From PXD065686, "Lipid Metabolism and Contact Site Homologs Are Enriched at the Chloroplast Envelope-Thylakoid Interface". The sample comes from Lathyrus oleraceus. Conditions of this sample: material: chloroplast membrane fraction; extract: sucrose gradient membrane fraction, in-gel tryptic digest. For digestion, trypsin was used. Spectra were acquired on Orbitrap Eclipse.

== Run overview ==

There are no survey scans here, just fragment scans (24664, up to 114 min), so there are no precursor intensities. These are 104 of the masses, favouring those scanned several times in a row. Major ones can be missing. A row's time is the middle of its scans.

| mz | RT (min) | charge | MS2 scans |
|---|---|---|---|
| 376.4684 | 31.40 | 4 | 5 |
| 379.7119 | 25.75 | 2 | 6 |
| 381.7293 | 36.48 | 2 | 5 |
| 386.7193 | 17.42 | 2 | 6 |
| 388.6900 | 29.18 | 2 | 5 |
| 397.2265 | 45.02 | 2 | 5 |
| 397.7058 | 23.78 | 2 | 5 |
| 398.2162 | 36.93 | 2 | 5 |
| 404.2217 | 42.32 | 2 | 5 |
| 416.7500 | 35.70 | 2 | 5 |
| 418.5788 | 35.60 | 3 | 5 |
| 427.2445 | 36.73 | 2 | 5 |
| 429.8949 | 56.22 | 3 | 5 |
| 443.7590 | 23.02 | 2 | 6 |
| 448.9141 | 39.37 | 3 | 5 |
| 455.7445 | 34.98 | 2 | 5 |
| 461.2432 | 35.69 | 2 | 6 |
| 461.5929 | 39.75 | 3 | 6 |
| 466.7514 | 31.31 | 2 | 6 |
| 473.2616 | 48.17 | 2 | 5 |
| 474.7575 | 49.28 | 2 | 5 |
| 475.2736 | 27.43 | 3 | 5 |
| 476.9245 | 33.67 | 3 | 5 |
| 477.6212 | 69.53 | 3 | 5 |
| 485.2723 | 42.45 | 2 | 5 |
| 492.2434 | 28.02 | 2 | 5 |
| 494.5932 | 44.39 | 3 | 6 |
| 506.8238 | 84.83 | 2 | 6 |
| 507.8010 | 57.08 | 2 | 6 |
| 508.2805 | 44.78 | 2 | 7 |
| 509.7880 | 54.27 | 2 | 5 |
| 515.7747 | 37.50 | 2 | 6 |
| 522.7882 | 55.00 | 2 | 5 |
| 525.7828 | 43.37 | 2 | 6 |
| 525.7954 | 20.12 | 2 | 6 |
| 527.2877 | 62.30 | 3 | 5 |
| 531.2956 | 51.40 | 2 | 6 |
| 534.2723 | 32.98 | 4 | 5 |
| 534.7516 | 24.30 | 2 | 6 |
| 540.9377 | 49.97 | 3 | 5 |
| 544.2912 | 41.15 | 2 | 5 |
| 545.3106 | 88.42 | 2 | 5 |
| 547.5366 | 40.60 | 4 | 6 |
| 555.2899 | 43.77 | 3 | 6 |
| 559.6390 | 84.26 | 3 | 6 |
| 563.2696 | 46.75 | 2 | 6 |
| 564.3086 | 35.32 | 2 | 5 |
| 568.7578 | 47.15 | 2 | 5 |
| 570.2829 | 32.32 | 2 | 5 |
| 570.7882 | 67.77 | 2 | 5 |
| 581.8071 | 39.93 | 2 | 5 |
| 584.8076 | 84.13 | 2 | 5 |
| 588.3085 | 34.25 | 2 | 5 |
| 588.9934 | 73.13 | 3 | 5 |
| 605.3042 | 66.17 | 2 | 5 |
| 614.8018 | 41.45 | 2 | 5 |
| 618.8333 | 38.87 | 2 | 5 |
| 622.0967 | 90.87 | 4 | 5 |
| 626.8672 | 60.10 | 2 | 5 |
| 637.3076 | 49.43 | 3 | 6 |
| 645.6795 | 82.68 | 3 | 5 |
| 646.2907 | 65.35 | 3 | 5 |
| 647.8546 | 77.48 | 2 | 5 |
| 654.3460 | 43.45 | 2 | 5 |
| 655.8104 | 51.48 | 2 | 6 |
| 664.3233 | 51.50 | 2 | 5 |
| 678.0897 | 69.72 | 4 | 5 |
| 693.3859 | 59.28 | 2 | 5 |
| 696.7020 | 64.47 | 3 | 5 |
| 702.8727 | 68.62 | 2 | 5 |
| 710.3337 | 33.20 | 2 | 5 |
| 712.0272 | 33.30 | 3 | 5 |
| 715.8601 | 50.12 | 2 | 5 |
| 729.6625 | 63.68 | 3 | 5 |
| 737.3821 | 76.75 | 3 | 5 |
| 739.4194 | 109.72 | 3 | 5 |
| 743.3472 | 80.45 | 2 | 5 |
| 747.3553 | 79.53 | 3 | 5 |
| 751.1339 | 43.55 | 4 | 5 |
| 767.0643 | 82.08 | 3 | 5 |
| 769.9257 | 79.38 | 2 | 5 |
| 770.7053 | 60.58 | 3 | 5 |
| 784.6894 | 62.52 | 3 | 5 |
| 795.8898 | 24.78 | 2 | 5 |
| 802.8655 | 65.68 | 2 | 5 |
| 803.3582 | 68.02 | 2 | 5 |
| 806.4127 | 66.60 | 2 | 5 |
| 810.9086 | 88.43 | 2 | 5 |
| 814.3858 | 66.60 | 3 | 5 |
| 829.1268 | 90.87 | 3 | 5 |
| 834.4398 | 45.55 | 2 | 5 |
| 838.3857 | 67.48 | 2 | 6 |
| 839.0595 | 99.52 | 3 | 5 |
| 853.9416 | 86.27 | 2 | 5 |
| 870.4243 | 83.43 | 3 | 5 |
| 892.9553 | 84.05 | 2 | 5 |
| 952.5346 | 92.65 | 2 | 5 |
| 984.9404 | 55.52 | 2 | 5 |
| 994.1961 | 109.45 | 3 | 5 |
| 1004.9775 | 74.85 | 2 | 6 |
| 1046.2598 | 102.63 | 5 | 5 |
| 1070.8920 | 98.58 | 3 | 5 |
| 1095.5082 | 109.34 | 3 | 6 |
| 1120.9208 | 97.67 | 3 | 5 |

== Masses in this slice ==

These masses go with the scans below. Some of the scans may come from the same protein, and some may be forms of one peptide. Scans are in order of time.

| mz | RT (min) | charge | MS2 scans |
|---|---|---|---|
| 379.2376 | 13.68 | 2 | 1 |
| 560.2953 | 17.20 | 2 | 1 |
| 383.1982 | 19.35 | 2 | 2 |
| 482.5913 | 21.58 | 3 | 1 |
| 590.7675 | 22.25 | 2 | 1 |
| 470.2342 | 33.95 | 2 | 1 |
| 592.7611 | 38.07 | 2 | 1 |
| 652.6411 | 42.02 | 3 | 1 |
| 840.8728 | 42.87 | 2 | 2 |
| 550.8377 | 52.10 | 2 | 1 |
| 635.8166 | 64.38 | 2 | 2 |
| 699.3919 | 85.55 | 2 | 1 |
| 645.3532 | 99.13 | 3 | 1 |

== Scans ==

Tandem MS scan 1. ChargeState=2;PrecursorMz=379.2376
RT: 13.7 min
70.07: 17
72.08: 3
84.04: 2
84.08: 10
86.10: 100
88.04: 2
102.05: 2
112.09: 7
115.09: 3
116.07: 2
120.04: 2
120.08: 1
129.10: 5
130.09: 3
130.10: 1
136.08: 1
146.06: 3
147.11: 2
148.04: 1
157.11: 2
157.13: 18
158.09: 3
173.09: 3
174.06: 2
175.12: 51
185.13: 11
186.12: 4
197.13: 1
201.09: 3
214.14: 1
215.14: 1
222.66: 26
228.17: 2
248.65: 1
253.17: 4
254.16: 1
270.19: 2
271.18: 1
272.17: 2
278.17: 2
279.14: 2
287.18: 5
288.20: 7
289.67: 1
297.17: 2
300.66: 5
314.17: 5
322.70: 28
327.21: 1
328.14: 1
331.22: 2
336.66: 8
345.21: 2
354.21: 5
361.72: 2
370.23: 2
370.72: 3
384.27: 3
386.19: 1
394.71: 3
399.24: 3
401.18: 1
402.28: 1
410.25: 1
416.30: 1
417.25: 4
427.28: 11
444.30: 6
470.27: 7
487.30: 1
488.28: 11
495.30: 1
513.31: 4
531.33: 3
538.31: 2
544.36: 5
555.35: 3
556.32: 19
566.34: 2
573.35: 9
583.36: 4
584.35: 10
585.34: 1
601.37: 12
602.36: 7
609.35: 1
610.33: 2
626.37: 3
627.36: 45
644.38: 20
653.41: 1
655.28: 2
Best candidate: KAAAGAIR [45%]
From: Uncharacterized protein (KIW84_058243, A0A9D5AP37), if the peptide is right
Annotation:
mz,ion
175.12,y1
288.20,y2
487.30,y5
271.18,b3
399.24,b5
470.27,b6
583.36,b7
157.11,y1-H2O
158.09,y1-NH3
270.19,y2-H2O
253.17,b3-H2O
370.23,p-H2O²⁺
370.72,p-NH3²⁺
84.08,imm K-NH3
86.10,imm L/I
112.09,imm R-NH3

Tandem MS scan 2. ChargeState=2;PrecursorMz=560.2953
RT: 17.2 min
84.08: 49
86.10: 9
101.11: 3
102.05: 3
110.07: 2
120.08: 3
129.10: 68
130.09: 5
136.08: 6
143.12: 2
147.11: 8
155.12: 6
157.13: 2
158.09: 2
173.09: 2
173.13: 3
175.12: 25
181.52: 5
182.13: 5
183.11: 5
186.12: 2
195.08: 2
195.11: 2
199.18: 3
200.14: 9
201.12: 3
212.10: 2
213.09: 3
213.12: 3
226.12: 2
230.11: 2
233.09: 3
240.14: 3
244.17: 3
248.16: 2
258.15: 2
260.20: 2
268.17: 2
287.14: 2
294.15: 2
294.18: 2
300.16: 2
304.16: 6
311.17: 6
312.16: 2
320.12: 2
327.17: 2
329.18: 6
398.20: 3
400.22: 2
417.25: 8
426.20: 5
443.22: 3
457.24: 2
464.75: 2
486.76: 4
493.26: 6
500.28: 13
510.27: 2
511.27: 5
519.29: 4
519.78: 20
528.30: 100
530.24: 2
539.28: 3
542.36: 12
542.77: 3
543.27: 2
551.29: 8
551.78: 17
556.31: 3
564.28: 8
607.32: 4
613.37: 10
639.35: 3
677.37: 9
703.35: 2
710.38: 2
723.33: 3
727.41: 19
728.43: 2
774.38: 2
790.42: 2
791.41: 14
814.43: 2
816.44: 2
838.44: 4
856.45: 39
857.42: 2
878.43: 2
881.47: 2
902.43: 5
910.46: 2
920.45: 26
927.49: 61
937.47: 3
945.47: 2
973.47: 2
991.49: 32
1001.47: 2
Best candidate: KAENLM(+15.99)LER [99%]
From: Aspartate aminotransferase (KIW84_060753, A0A9D4W2A0)
Annotation:
mz,ion
175.12,y1
304.16,y2
417.25,y3
564.28,y4
677.37,y5
791.41,y6
920.45,y7
991.49,y8
200.14,b2
329.18,b3
443.22,b4
556.31,b5
703.35,b6
816.44,b7
945.47,b8
158.09,y1-NH3
287.14,y2-NH3
400.22,y3-NH3
500.28,y4-CH4SO
613.37,y5-CH4SO
727.41,y6-CH4SO
774.38,y6-NH3
856.45,y7-CH4SO
902.43,y7-H2O
927.49,y8-CH4SO
973.47,y8-H2O
182.13,b2-H2O
183.11,b2-NH3
311.17,b3-H2O
312.16,b3-NH3
426.20,b4-NH3
539.28,b5-NH3
639.35,b6-CH4SO
881.47,b8-CH4SO
101.11,a1
528.30,p-CH4SO²⁺
551.29,p-H2O²⁺
551.78,p-NH3²⁺
84.08,imm K-NH3
86.10,imm L/I
102.05,imm E

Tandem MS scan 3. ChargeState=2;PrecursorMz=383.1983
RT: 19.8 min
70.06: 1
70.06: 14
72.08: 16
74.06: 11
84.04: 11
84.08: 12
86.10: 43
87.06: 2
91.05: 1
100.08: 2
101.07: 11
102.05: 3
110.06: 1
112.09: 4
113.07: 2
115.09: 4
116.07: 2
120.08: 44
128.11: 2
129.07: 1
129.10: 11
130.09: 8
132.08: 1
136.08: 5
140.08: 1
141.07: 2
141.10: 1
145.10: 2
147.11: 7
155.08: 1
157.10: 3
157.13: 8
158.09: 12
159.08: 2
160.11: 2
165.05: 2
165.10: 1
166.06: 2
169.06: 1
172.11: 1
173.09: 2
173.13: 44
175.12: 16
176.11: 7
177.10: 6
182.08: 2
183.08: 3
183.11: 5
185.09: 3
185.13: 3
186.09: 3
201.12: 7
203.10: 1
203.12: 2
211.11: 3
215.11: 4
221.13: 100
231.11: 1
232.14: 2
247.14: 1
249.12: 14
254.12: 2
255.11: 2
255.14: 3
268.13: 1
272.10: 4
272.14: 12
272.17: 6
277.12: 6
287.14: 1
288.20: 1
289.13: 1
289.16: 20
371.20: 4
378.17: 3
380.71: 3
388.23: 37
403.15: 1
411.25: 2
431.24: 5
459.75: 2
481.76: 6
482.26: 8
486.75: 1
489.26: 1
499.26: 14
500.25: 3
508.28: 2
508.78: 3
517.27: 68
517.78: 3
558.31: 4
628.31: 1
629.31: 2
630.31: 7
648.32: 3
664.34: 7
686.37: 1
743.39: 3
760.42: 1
Best candidate: TFEVGGR [99%]
From: 4-hydroxy-tetrahydrodipicolinate reductase (KIW84_042735, A0A9D4XFA7)
Annotation:
mz,ion
175.12,y1
232.14,y2
289.16,y3
388.23,y4
517.27,y5
664.34,y6
249.12,b2
378.17,b3
158.09,y1-NH3
215.11,y2-NH3
272.14,y3-NH3
371.20,y4-NH3
499.26,y5-H2O
500.25,y5-NH3
231.11,b2-H2O
74.06,a1
221.13,a2
129.10,int VG-CO
157.10,int VG
277.12,int FE
72.08,imm V
84.04,imm E-H2O
102.05,imm E
112.09,imm R-NH3
120.08,imm F

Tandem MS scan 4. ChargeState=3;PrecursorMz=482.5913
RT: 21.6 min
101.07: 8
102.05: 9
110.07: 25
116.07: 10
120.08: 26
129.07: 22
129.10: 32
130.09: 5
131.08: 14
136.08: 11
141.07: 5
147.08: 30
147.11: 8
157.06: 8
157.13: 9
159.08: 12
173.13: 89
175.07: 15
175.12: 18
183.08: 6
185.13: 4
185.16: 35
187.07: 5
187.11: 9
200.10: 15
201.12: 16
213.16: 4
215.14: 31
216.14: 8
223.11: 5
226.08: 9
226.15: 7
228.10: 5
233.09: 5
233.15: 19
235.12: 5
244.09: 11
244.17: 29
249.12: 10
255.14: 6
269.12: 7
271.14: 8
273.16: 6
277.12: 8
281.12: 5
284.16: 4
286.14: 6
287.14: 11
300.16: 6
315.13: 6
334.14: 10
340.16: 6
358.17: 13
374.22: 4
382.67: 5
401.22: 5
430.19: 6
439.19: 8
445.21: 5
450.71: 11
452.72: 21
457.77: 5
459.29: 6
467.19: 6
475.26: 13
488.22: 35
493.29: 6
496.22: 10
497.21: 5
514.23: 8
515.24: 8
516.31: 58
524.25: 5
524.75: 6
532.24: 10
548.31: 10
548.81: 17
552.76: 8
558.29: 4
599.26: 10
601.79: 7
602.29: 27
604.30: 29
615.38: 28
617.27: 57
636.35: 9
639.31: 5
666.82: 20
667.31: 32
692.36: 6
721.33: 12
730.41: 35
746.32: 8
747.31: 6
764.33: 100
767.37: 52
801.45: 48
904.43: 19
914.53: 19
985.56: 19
Best candidate: SSSAQALADVGSKPK [99%]
From: Transmembrane protein 53 (KIW84_024593, A0A9D5BCY8)
Annotation:
mz,ion
147.11,y1
244.17,y2
459.29,y4
516.31,y5
615.38,y6
730.41,y7
801.45,y8
401.22,y8²⁺
914.53,y9
457.77,y9²⁺
985.56,y10
493.29,y10²⁺
636.35,y13²⁺
175.07,b2
532.24,b6
129.10,y1-H2O
130.09,y1-NH3
226.15,y2-H2O
548.31,y11-H2O²⁺
548.81,y11-NH3²⁺
157.06,b2-H2O
244.09,b3-H2O
315.13,b4-H2O
514.23,b6-H2O
147.08,a2
255.14,int GSK-H2O
269.12,int SAQ-H2O
271.14,int AQA
273.16,int GSK
287.14,int SAQ
300.16,int LAD
358.17,int SAQA
101.07,imm Q

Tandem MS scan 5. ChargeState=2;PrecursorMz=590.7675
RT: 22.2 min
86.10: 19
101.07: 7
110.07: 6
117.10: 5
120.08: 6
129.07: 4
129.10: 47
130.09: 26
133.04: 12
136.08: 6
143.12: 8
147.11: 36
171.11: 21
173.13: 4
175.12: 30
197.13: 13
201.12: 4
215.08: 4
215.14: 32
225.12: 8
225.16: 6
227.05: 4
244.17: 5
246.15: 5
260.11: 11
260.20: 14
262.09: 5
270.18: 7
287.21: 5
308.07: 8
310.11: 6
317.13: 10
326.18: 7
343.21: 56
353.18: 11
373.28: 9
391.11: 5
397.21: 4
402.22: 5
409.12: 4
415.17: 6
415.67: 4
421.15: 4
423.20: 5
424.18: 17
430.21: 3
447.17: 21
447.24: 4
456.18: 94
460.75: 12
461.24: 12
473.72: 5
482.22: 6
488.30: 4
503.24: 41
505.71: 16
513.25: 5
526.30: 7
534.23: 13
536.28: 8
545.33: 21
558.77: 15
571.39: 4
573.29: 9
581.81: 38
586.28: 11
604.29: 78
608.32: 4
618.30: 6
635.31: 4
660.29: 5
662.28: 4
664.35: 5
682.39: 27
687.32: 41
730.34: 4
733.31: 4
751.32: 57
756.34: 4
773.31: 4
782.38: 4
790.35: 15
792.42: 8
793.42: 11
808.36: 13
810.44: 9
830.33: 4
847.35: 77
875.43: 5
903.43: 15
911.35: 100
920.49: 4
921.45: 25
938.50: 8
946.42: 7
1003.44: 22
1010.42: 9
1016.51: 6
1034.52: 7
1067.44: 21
Best candidate: LGVC(+57.02)M(+15.99)TC(+57.02)PAR [99%]
From: Ferulic acid decarboxylase 1 (KIW84_046432, A0A9D5AY76)
Annotation:
mz,ion
175.12,y1
246.15,y2
343.21,y3
503.24,y4
604.29,y5
751.32,y6
911.35,y7
456.18,y7²⁺
1010.42,y8
505.71,y8²⁺
1067.44,y9
534.23,y9²⁺
171.11,b2
270.18,b3
430.21,b4
326.18,y3-NH3
586.28,y5-H2O
687.32,y6-CH4SO
733.31,y6-H2O
847.35,y7-CH4SO
424.18,y7-CH4SO²⁺
447.17,y7-H2O²⁺
946.42,y8-CH4SO
1003.44,y9-CH4SO
513.25,b5-CH4SO
143.12,a2
402.22,a4
558.77,p-CH4SO²⁺
260.11,int VC(+57.02)
262.09,int TC(+57.02)
308.07,int C(+57.02)M(+15.99)
317.13,int GVC(+57.02)
391.11,int C(+57.02)M(+15.99)T-H2O
409.12,int C(+57.02)M(+15.99)T
86.10,imm L/I
133.04,imm C(cam)
Another precursor seems to contribute: ELQQHGDLLK (2+), giving y1 147.11, y2 260.20, y3 373.28, y4 488.30, y5 545.33, y6 682.39, b7 808.36, y7 810.44, y8 938.50, b9 1034.52

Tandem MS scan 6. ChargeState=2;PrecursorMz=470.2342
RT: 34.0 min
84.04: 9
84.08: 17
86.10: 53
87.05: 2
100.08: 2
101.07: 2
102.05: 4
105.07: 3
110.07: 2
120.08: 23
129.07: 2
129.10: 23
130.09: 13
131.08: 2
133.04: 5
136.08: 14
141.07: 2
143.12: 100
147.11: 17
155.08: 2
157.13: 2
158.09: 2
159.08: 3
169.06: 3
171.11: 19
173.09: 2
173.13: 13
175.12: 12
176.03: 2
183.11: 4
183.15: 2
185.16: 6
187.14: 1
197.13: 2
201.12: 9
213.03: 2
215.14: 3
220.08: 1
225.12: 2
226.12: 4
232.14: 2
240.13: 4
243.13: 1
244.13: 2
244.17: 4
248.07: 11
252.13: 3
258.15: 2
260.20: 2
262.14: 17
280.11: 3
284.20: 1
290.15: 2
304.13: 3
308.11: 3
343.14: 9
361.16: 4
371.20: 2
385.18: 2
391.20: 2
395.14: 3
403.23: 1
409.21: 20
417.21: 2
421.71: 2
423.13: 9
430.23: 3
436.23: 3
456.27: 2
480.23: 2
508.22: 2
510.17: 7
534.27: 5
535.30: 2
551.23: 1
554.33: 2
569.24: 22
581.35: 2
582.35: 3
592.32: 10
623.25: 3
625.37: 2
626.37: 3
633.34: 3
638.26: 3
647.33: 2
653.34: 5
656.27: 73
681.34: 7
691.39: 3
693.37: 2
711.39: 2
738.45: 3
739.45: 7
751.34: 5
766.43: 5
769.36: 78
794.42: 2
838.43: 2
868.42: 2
Best candidate: AVISC(+57.02)FDK [99%]
From: 4-hydroxy-tetrahydrodipicolinate reductase (KIW84_042735, A0A9D4XFA7)
Annotation:
mz,ion
147.11,y1
262.14,y2
409.21,y3
569.24,y4
656.27,y5
769.36,y6
385.18,y6²⁺
868.42,y7
171.11,b2
284.20,b3
129.10,y1-H2O
130.09,y1-NH3
244.13,y2-H2O
391.20,y3-H2O
551.23,y4-H2O
638.26,y5-H2O
751.34,y6-H2O
143.12,a2
173.13,int IS-CO
183.11,int IS-H2O
201.12,int IS
220.08,int SC(+57.02)-CO
248.07,int SC(+57.02)
280.11,int C(+57.02)F-CO
308.11,int C(+57.02)F
343.14,int ISC(+57.02)-H2O
361.16,int ISC(+57.02)
395.14,int SC(+57.02)F
423.13,int C(+57.02)FD
508.22,int ISC(+57.02)F
510.17,int SC(+57.02)FD
84.08,imm K-NH3
86.10,imm L/I
120.08,imm F
133.04,imm C(cam)
Another precursor seems to contribute: RDVYFLK (2+), giving y2 260.20, b3 371.20, b4 534.27, b5 681.34, b6 794.42

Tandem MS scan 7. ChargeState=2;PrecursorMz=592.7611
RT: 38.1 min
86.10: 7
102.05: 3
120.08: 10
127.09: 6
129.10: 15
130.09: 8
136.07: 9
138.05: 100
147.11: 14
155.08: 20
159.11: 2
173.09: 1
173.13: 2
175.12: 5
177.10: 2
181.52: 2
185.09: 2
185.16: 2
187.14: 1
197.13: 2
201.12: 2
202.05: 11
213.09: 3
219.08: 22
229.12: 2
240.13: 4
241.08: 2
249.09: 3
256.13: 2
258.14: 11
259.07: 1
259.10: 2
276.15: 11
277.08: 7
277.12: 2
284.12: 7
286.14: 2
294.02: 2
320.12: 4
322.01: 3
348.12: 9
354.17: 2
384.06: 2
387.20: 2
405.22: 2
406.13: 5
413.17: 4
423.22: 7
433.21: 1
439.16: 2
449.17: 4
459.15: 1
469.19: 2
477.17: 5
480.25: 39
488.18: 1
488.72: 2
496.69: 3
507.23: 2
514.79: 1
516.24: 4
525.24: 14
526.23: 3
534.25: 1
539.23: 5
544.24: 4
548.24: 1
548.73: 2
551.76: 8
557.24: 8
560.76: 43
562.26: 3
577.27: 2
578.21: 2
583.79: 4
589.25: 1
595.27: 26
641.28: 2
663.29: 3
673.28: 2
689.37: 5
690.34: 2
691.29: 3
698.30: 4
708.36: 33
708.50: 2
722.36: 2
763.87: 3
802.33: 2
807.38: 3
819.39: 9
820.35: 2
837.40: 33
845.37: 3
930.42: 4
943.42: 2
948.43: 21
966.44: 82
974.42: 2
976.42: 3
Best candidate: AM(+15.99)EELDGFEK [99%]
From: Uncharacterized protein (KIW84_072102, A0A9D4ZVL1)
Annotation:
mz,ion
147.11,y1
276.15,y2
423.22,y3
480.25,y4
595.27,y5
708.36,y6
837.40,y7
966.44,y8
557.24,y9²⁺
219.08,b2
348.12,b3
477.17,b4
129.10,y1-H2O
130.09,y1-NH3
258.14,y2-H2O
405.22,y3-H2O
577.27,y5-H2O
690.34,y6-H2O
819.39,y7-H2O
948.43,y8-H2O
525.24,y9-CH4SO²⁺
548.24,y9-H2O²⁺
548.73,y9-NH3²⁺
155.08,b2-CH4SO
284.12,b3-CH4SO
413.17,b4-CH4SO
459.15,b4-H2O
641.28,b6-CH4SO
698.30,b7-CH4SO
845.37,b8-CH4SO
320.12,a3
449.17,a4
560.76,p-CH4SO²⁺
201.12,int LD-CO
229.12,int LD
249.09,int M(+15.99)E-CO
277.08,int M(+15.99)E
277.12,int FE
286.14,int LDG
406.13,int M(+15.99)EE
433.21,int LDGF
86.10,imm L/I
102.05,imm E
120.08,imm F

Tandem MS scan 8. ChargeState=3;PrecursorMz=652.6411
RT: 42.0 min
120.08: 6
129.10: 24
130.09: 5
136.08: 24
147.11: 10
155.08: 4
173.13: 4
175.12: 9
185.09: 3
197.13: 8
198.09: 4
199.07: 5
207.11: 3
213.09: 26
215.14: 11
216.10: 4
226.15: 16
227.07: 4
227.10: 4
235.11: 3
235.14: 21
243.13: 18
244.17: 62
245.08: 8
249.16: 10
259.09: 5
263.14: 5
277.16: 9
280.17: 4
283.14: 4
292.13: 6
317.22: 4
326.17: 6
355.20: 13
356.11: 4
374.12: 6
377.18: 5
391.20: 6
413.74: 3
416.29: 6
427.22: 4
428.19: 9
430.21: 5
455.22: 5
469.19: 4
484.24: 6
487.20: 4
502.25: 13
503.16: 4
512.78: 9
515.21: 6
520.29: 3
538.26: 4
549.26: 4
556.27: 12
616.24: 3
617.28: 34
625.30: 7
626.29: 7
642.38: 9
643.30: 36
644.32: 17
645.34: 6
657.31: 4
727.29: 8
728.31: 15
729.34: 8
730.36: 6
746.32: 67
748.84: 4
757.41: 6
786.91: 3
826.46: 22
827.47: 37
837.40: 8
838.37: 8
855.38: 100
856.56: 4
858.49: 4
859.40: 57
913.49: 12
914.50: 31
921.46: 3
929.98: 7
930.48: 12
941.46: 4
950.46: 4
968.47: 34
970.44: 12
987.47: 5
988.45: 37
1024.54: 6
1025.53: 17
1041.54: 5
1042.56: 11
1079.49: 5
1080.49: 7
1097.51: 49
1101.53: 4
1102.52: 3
Best candidate: KPSNESPDIEIEDEEPK [99%]
From: Phosphotyrosine protein phosphatase domain-containing protein (KIW84_066150, A0A9D4WF10)
Annotation:
mz,ion
147.11,y1
244.17,y2
502.25,y4
617.28,y5
746.32,y6
859.40,y7
430.21,y7²⁺
988.45,y8
1101.53,y9
657.31,y11²⁺
226.15,b2
556.27,b5
643.30,b6
855.38,b8
968.47,b9
1097.51,b10
549.26,b10²⁺
129.10,y1-H2O
130.09,y1-NH3
355.20,y3-H2O
484.24,y4-H2O
728.31,y6-H2O
970.44,y8-H2O
538.26,b5-H2O
625.30,b6-H2O
950.46,b9-H2O
1079.49,b10-H2O
1080.49,b10-NH3
185.09,int PS
213.09,int PD
215.14,int IE-CO
227.07,int ED-H2O
227.10,int EP
243.13,int IE
245.08,int ED
259.09,int EE
326.17,int PDI
356.11,int EDE-H2O
374.12,int EDE
455.22,int PDIE
487.20,int EIED
503.16,int EDEE
515.21,int PSNES
Another precursor seems to contribute: VYQSPSPEVGLK (2+), giving b2 263.14, y3 317.22, b3 391.20, y4 416.29, y6 642.38, y8 826.46, y9 913.49, b9 987.47

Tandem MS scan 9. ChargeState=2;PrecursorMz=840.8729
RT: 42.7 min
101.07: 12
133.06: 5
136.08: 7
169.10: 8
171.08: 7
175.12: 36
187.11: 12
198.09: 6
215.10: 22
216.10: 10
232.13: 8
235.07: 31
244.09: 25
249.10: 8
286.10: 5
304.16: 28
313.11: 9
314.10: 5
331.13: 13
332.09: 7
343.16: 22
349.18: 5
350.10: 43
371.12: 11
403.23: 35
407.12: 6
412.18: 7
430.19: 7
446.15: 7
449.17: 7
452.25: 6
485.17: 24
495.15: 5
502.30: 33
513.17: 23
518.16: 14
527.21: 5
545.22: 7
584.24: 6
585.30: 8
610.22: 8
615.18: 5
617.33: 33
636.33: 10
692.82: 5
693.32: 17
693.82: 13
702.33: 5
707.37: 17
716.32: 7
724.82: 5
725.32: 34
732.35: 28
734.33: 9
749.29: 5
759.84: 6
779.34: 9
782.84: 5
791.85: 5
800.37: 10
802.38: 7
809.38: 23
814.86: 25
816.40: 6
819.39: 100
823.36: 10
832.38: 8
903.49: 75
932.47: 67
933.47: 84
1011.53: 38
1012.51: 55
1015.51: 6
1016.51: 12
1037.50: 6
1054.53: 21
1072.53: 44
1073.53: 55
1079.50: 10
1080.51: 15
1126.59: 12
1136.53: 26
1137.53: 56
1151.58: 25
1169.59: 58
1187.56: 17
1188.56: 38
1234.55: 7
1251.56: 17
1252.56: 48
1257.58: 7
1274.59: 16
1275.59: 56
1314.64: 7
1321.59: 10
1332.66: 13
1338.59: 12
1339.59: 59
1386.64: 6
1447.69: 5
Best candidate: VDQSDGM(+15.99)LSDDVVER [99%]
From: Ferulic acid decarboxylase 1 (KIW84_046432, A0A9D5AY76)
Annotation:
mz,ion
175.12,y1
304.16,y2
403.23,y3
502.30,y4
617.33,y5
732.35,y6
819.39,y7
932.47,y8
1079.50,y9
1136.53,y10
1251.56,y11
1338.59,y12
215.10,b2
343.16,b3
430.19,b4
545.22,b5
749.29,b7
1015.51,y9-CH4SO
1072.53,y10-CH4SO
1187.56,y11-CH4SO
1274.59,y12-CH4SO
724.82,y13-H2O²⁺
527.21,b5-H2O
584.24,b6-H2O
187.11,a2
313.11,int DQS-H2O
331.13,int DQS
407.12,int SDGM(+15.99)
446.15,int DQSD
101.07,imm Q
1073.53,y10-CH4SO 13C

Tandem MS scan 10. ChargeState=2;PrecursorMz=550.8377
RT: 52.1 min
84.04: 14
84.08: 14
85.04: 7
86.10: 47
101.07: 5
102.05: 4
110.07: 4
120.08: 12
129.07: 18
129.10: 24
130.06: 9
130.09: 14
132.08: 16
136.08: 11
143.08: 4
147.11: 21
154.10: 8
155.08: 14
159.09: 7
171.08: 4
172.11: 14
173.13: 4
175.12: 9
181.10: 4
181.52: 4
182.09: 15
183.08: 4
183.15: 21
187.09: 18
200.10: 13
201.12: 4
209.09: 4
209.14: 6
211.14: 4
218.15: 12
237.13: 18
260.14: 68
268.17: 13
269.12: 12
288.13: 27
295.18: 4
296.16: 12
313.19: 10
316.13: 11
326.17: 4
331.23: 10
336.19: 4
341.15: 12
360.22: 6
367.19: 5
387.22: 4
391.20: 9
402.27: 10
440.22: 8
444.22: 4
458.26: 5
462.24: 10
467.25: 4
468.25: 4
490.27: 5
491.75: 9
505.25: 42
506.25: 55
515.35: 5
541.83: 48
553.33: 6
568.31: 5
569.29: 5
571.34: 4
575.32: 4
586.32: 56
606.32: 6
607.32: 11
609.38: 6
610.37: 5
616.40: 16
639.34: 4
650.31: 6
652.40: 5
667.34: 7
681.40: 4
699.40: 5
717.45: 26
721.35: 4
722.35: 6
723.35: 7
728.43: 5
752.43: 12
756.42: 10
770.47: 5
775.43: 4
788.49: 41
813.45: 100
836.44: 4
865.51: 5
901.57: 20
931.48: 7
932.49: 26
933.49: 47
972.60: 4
Best candidate: QAIATTIALAK [99%]
From: Universal stress protein (KIW84_043098, A0A9D4XHF0)
Annotation:
mz,ion
147.11,y1
218.15,y2
331.23,y3
402.27,y4
515.35,y5
616.40,y6
717.45,y7
788.49,y8
901.57,y9
972.60,y10
200.10,b2
313.19,b3
586.32,b6
699.40,b7
129.10,y1-H2O
130.09,y1-NH3
201.12,y2-NH3
770.47,y8-H2O
182.09,b2-H2O
183.08,b2-NH3
295.18,b3-H2O
296.16,b3-NH3
367.19,b4-NH3
468.25,b5-NH3
568.31,b6-H2O
569.29,b6-NH3
681.40,b7-H2O
752.43,b8-H2O
865.51,b9-H2O
101.07,a1
172.11,a2
541.83,p-H2O²⁺
387.22,int IATT
84.04,imm Q-NH3
84.08,imm K-NH3
86.10,imm L/I
Another precursor seems to contribute: HVPGNPIPLDASVSSR (3+), giving y1 175.12, b2 237.13, b5 505.25, y6 606.32, y7 721.35, y9 931.48

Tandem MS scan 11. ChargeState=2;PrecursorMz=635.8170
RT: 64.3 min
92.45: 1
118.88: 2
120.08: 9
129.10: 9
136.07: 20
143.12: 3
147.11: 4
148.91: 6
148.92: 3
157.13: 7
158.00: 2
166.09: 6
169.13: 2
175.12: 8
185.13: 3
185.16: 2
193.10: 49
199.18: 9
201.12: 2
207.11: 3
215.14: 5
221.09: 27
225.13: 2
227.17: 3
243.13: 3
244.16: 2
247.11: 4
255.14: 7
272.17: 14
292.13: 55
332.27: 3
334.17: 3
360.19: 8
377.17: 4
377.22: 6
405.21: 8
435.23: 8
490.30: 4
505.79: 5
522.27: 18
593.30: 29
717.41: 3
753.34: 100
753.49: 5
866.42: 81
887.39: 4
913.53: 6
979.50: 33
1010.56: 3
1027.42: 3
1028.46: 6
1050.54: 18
Best candidate: GYALLC(+57.02)ASYPR [99%]
From: Ferulic acid decarboxylase 1 (KIW84_046432, A0A9D5AY76)
Annotation:
mz,ion
175.12,y1
272.17,y2
435.23,y3
522.27,y4
593.30,y5
753.34,y6
377.17,y6²⁺
866.42,y7
979.50,y8
1050.54,y9
221.09,b2
292.13,b3
405.21,b4
255.14,y2-NH3
193.10,a2
377.22,a4
157.13,int AL-CO
185.13,int AL
199.18,int LL-CO
227.17,int LL
136.07,imm Y

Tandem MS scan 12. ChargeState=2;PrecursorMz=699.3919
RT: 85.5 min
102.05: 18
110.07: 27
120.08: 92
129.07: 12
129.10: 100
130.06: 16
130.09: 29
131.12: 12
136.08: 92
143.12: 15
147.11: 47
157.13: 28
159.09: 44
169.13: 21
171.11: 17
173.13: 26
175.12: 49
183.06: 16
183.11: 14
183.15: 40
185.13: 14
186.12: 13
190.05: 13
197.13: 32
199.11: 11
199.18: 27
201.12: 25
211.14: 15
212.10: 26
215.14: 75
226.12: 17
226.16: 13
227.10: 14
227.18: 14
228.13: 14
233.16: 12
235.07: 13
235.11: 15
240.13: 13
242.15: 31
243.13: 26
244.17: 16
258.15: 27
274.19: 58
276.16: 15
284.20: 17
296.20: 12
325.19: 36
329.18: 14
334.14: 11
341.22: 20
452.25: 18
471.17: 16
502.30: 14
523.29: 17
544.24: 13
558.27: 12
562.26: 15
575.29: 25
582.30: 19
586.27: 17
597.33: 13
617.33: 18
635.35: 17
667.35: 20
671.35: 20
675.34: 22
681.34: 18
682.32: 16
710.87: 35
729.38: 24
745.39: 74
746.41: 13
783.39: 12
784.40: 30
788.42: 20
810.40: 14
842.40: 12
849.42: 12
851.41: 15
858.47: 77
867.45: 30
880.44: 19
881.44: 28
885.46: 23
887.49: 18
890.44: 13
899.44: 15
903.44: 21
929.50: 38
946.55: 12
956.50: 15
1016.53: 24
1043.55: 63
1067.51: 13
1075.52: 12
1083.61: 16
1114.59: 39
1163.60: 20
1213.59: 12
Best candidate: IGLANAIQDLDVR [99%]
From: Phospholipid scramblase (KIW84_033385, A0A9D4XYE7)
Annotation:
mz,ion
175.12,y1
274.19,y2
502.30,y4
617.33,y5
745.39,y6
858.47,y7
929.50,y8
1043.55,y9
1114.59,y10
171.11,b2
284.20,b3
452.25,b5-NH3
523.29,b6-NH3
143.12,a2
242.15,int GLA

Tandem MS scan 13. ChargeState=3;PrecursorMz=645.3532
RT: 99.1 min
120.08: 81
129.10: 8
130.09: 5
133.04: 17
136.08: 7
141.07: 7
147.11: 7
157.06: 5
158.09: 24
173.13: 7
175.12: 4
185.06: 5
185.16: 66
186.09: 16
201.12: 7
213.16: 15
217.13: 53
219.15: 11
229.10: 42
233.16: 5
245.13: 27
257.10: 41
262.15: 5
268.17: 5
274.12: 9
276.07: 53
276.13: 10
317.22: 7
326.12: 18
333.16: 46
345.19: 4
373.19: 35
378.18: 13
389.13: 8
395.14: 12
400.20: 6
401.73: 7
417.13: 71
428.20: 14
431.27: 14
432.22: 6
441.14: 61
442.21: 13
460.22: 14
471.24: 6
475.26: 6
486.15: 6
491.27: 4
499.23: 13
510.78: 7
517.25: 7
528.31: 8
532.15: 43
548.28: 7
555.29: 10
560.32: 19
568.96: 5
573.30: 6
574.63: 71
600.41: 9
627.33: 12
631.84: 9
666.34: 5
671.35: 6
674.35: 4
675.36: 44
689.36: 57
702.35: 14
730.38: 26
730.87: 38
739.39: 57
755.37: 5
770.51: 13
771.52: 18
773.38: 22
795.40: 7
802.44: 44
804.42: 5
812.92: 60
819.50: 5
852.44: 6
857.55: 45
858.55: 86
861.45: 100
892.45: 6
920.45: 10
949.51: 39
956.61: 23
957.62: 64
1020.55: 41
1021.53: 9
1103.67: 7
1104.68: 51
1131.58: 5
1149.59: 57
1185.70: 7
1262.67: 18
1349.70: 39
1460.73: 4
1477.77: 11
Best candidate: VIPFQSIEAFIEEQRK [99%]
From: Transmembrane protein 53 (KIW84_024593, A0A9D5BCY8)
Annotation:
mz,ion
147.11,y1
431.27,y3
560.32,y4
689.36,y5
802.44,y6
401.73,y6²⁺
949.51,y7
475.26,y7²⁺
1020.55,y8
510.78,y8²⁺
1149.59,y9
1262.67,y10
631.84,y10²⁺
1349.70,y11
675.36,y11²⁺
1477.77,y12
739.39,y12²⁺
812.92,y13²⁺
861.45,y14²⁺
574.63,y14³⁺
213.16,b2
129.10,y1-H2O
130.09,y1-NH3
671.35,y5-H2O
1131.58,y9-H2O
1460.73,y12-NH3
730.38,y12-H2O²⁺
730.87,y12-NH3²⁺
852.44,y14-H2O²⁺
185.16,a2
173.13,int SI-CO
201.12,int SI
217.13,int PF-CO
245.13,int PF
276.13,int FQ
373.19,int PFQ
460.22,int PFQS
573.30,int PFQSI
702.35,int PFQSIE
120.08,imm F
Another precursor seems to contribute: NAFVSGLGLLGIK (2+), giving b2 186.09, y3 317.22, b3 333.16, b4 432.22, y6 600.41, y8 770.51, y9 857.55, y10 956.61

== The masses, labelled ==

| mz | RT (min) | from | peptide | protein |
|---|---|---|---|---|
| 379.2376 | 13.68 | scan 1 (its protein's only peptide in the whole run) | KAAAGAIR (only a guess) | Uncharacterized protein (A0A9D5AP37), if the peptide is right (rests on one peptide) |
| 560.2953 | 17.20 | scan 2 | KAENLM(+15.99)LER | Aspartate aminotransferase (A0A9D4W2A0) |
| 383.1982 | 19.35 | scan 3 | TFEVGGR | 4-hydroxy-tetrahydrodipicolinate reductase (A0A9D4XFA7) |
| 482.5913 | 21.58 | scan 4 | SSSAQALADVGSKPK | Transmembrane protein 53 (A0A9D5BCY8) |
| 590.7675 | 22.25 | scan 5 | LGVC(+57.02)M(+15.99)TC(+57.02)PAR | Ferulic acid decarboxylase 1 (A0A9D5AY76) |
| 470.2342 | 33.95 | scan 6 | AVISC(+57.02)FDK | 4-hydroxy-tetrahydrodipicolinate reductase (A0A9D4XFA7) |
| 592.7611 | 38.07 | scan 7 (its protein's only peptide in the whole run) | AM(+15.99)EELDGFEK | Uncharacterized protein (A0A9D4ZVL1) (rests on one peptide) |
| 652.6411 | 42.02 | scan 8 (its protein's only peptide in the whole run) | KPSNESPDIEIEDEEPK | Phosphotyrosine protein phosphatase domain-containing protein (A0A9D4WF10) (rests on one peptide) |
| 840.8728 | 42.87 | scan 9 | VDQSDGM(+15.99)LSDDVVER | Ferulic acid decarboxylase 1 (A0A9D5AY76) |
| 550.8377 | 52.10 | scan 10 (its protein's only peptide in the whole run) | QAIATTIALAK | Universal stress protein (A0A9D4XHF0) (rests on one peptide) |
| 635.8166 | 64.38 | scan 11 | GYALLC(+57.02)ASYPR | Ferulic acid decarboxylase 1 (A0A9D5AY76) |
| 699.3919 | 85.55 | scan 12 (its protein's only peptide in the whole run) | IGLANAIQDLDVR | Phospholipid scramblase (A0A9D4XYE7) (rests on one peptide) |
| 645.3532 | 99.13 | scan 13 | VIPFQSIEAFIEEQRK | Transmembrane protein 53 (A0A9D5BCY8) |

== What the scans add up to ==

- Scans 3 and 6: 2 peptides of 4-hydroxy-tetrahydrodipicolinate reductase (KIW84_042735, A0A9D4XFA7). These scans cover residues 110-116 and 240-247 of its 344 residues.
- Scans 4 and 13: 2 peptides of Transmembrane protein 53 (KIW84_024593, A0A9D5BCY8). These scans cover residues 265-279 and 342-357 of its 415 residues.
- Scans 5, 9 and 11: 3 peptides of Ferulic acid decarboxylase 1 (KIW84_046432, A0A9D5AY76). These scans cover residues 84-93 and 99-124 of its 147 residues.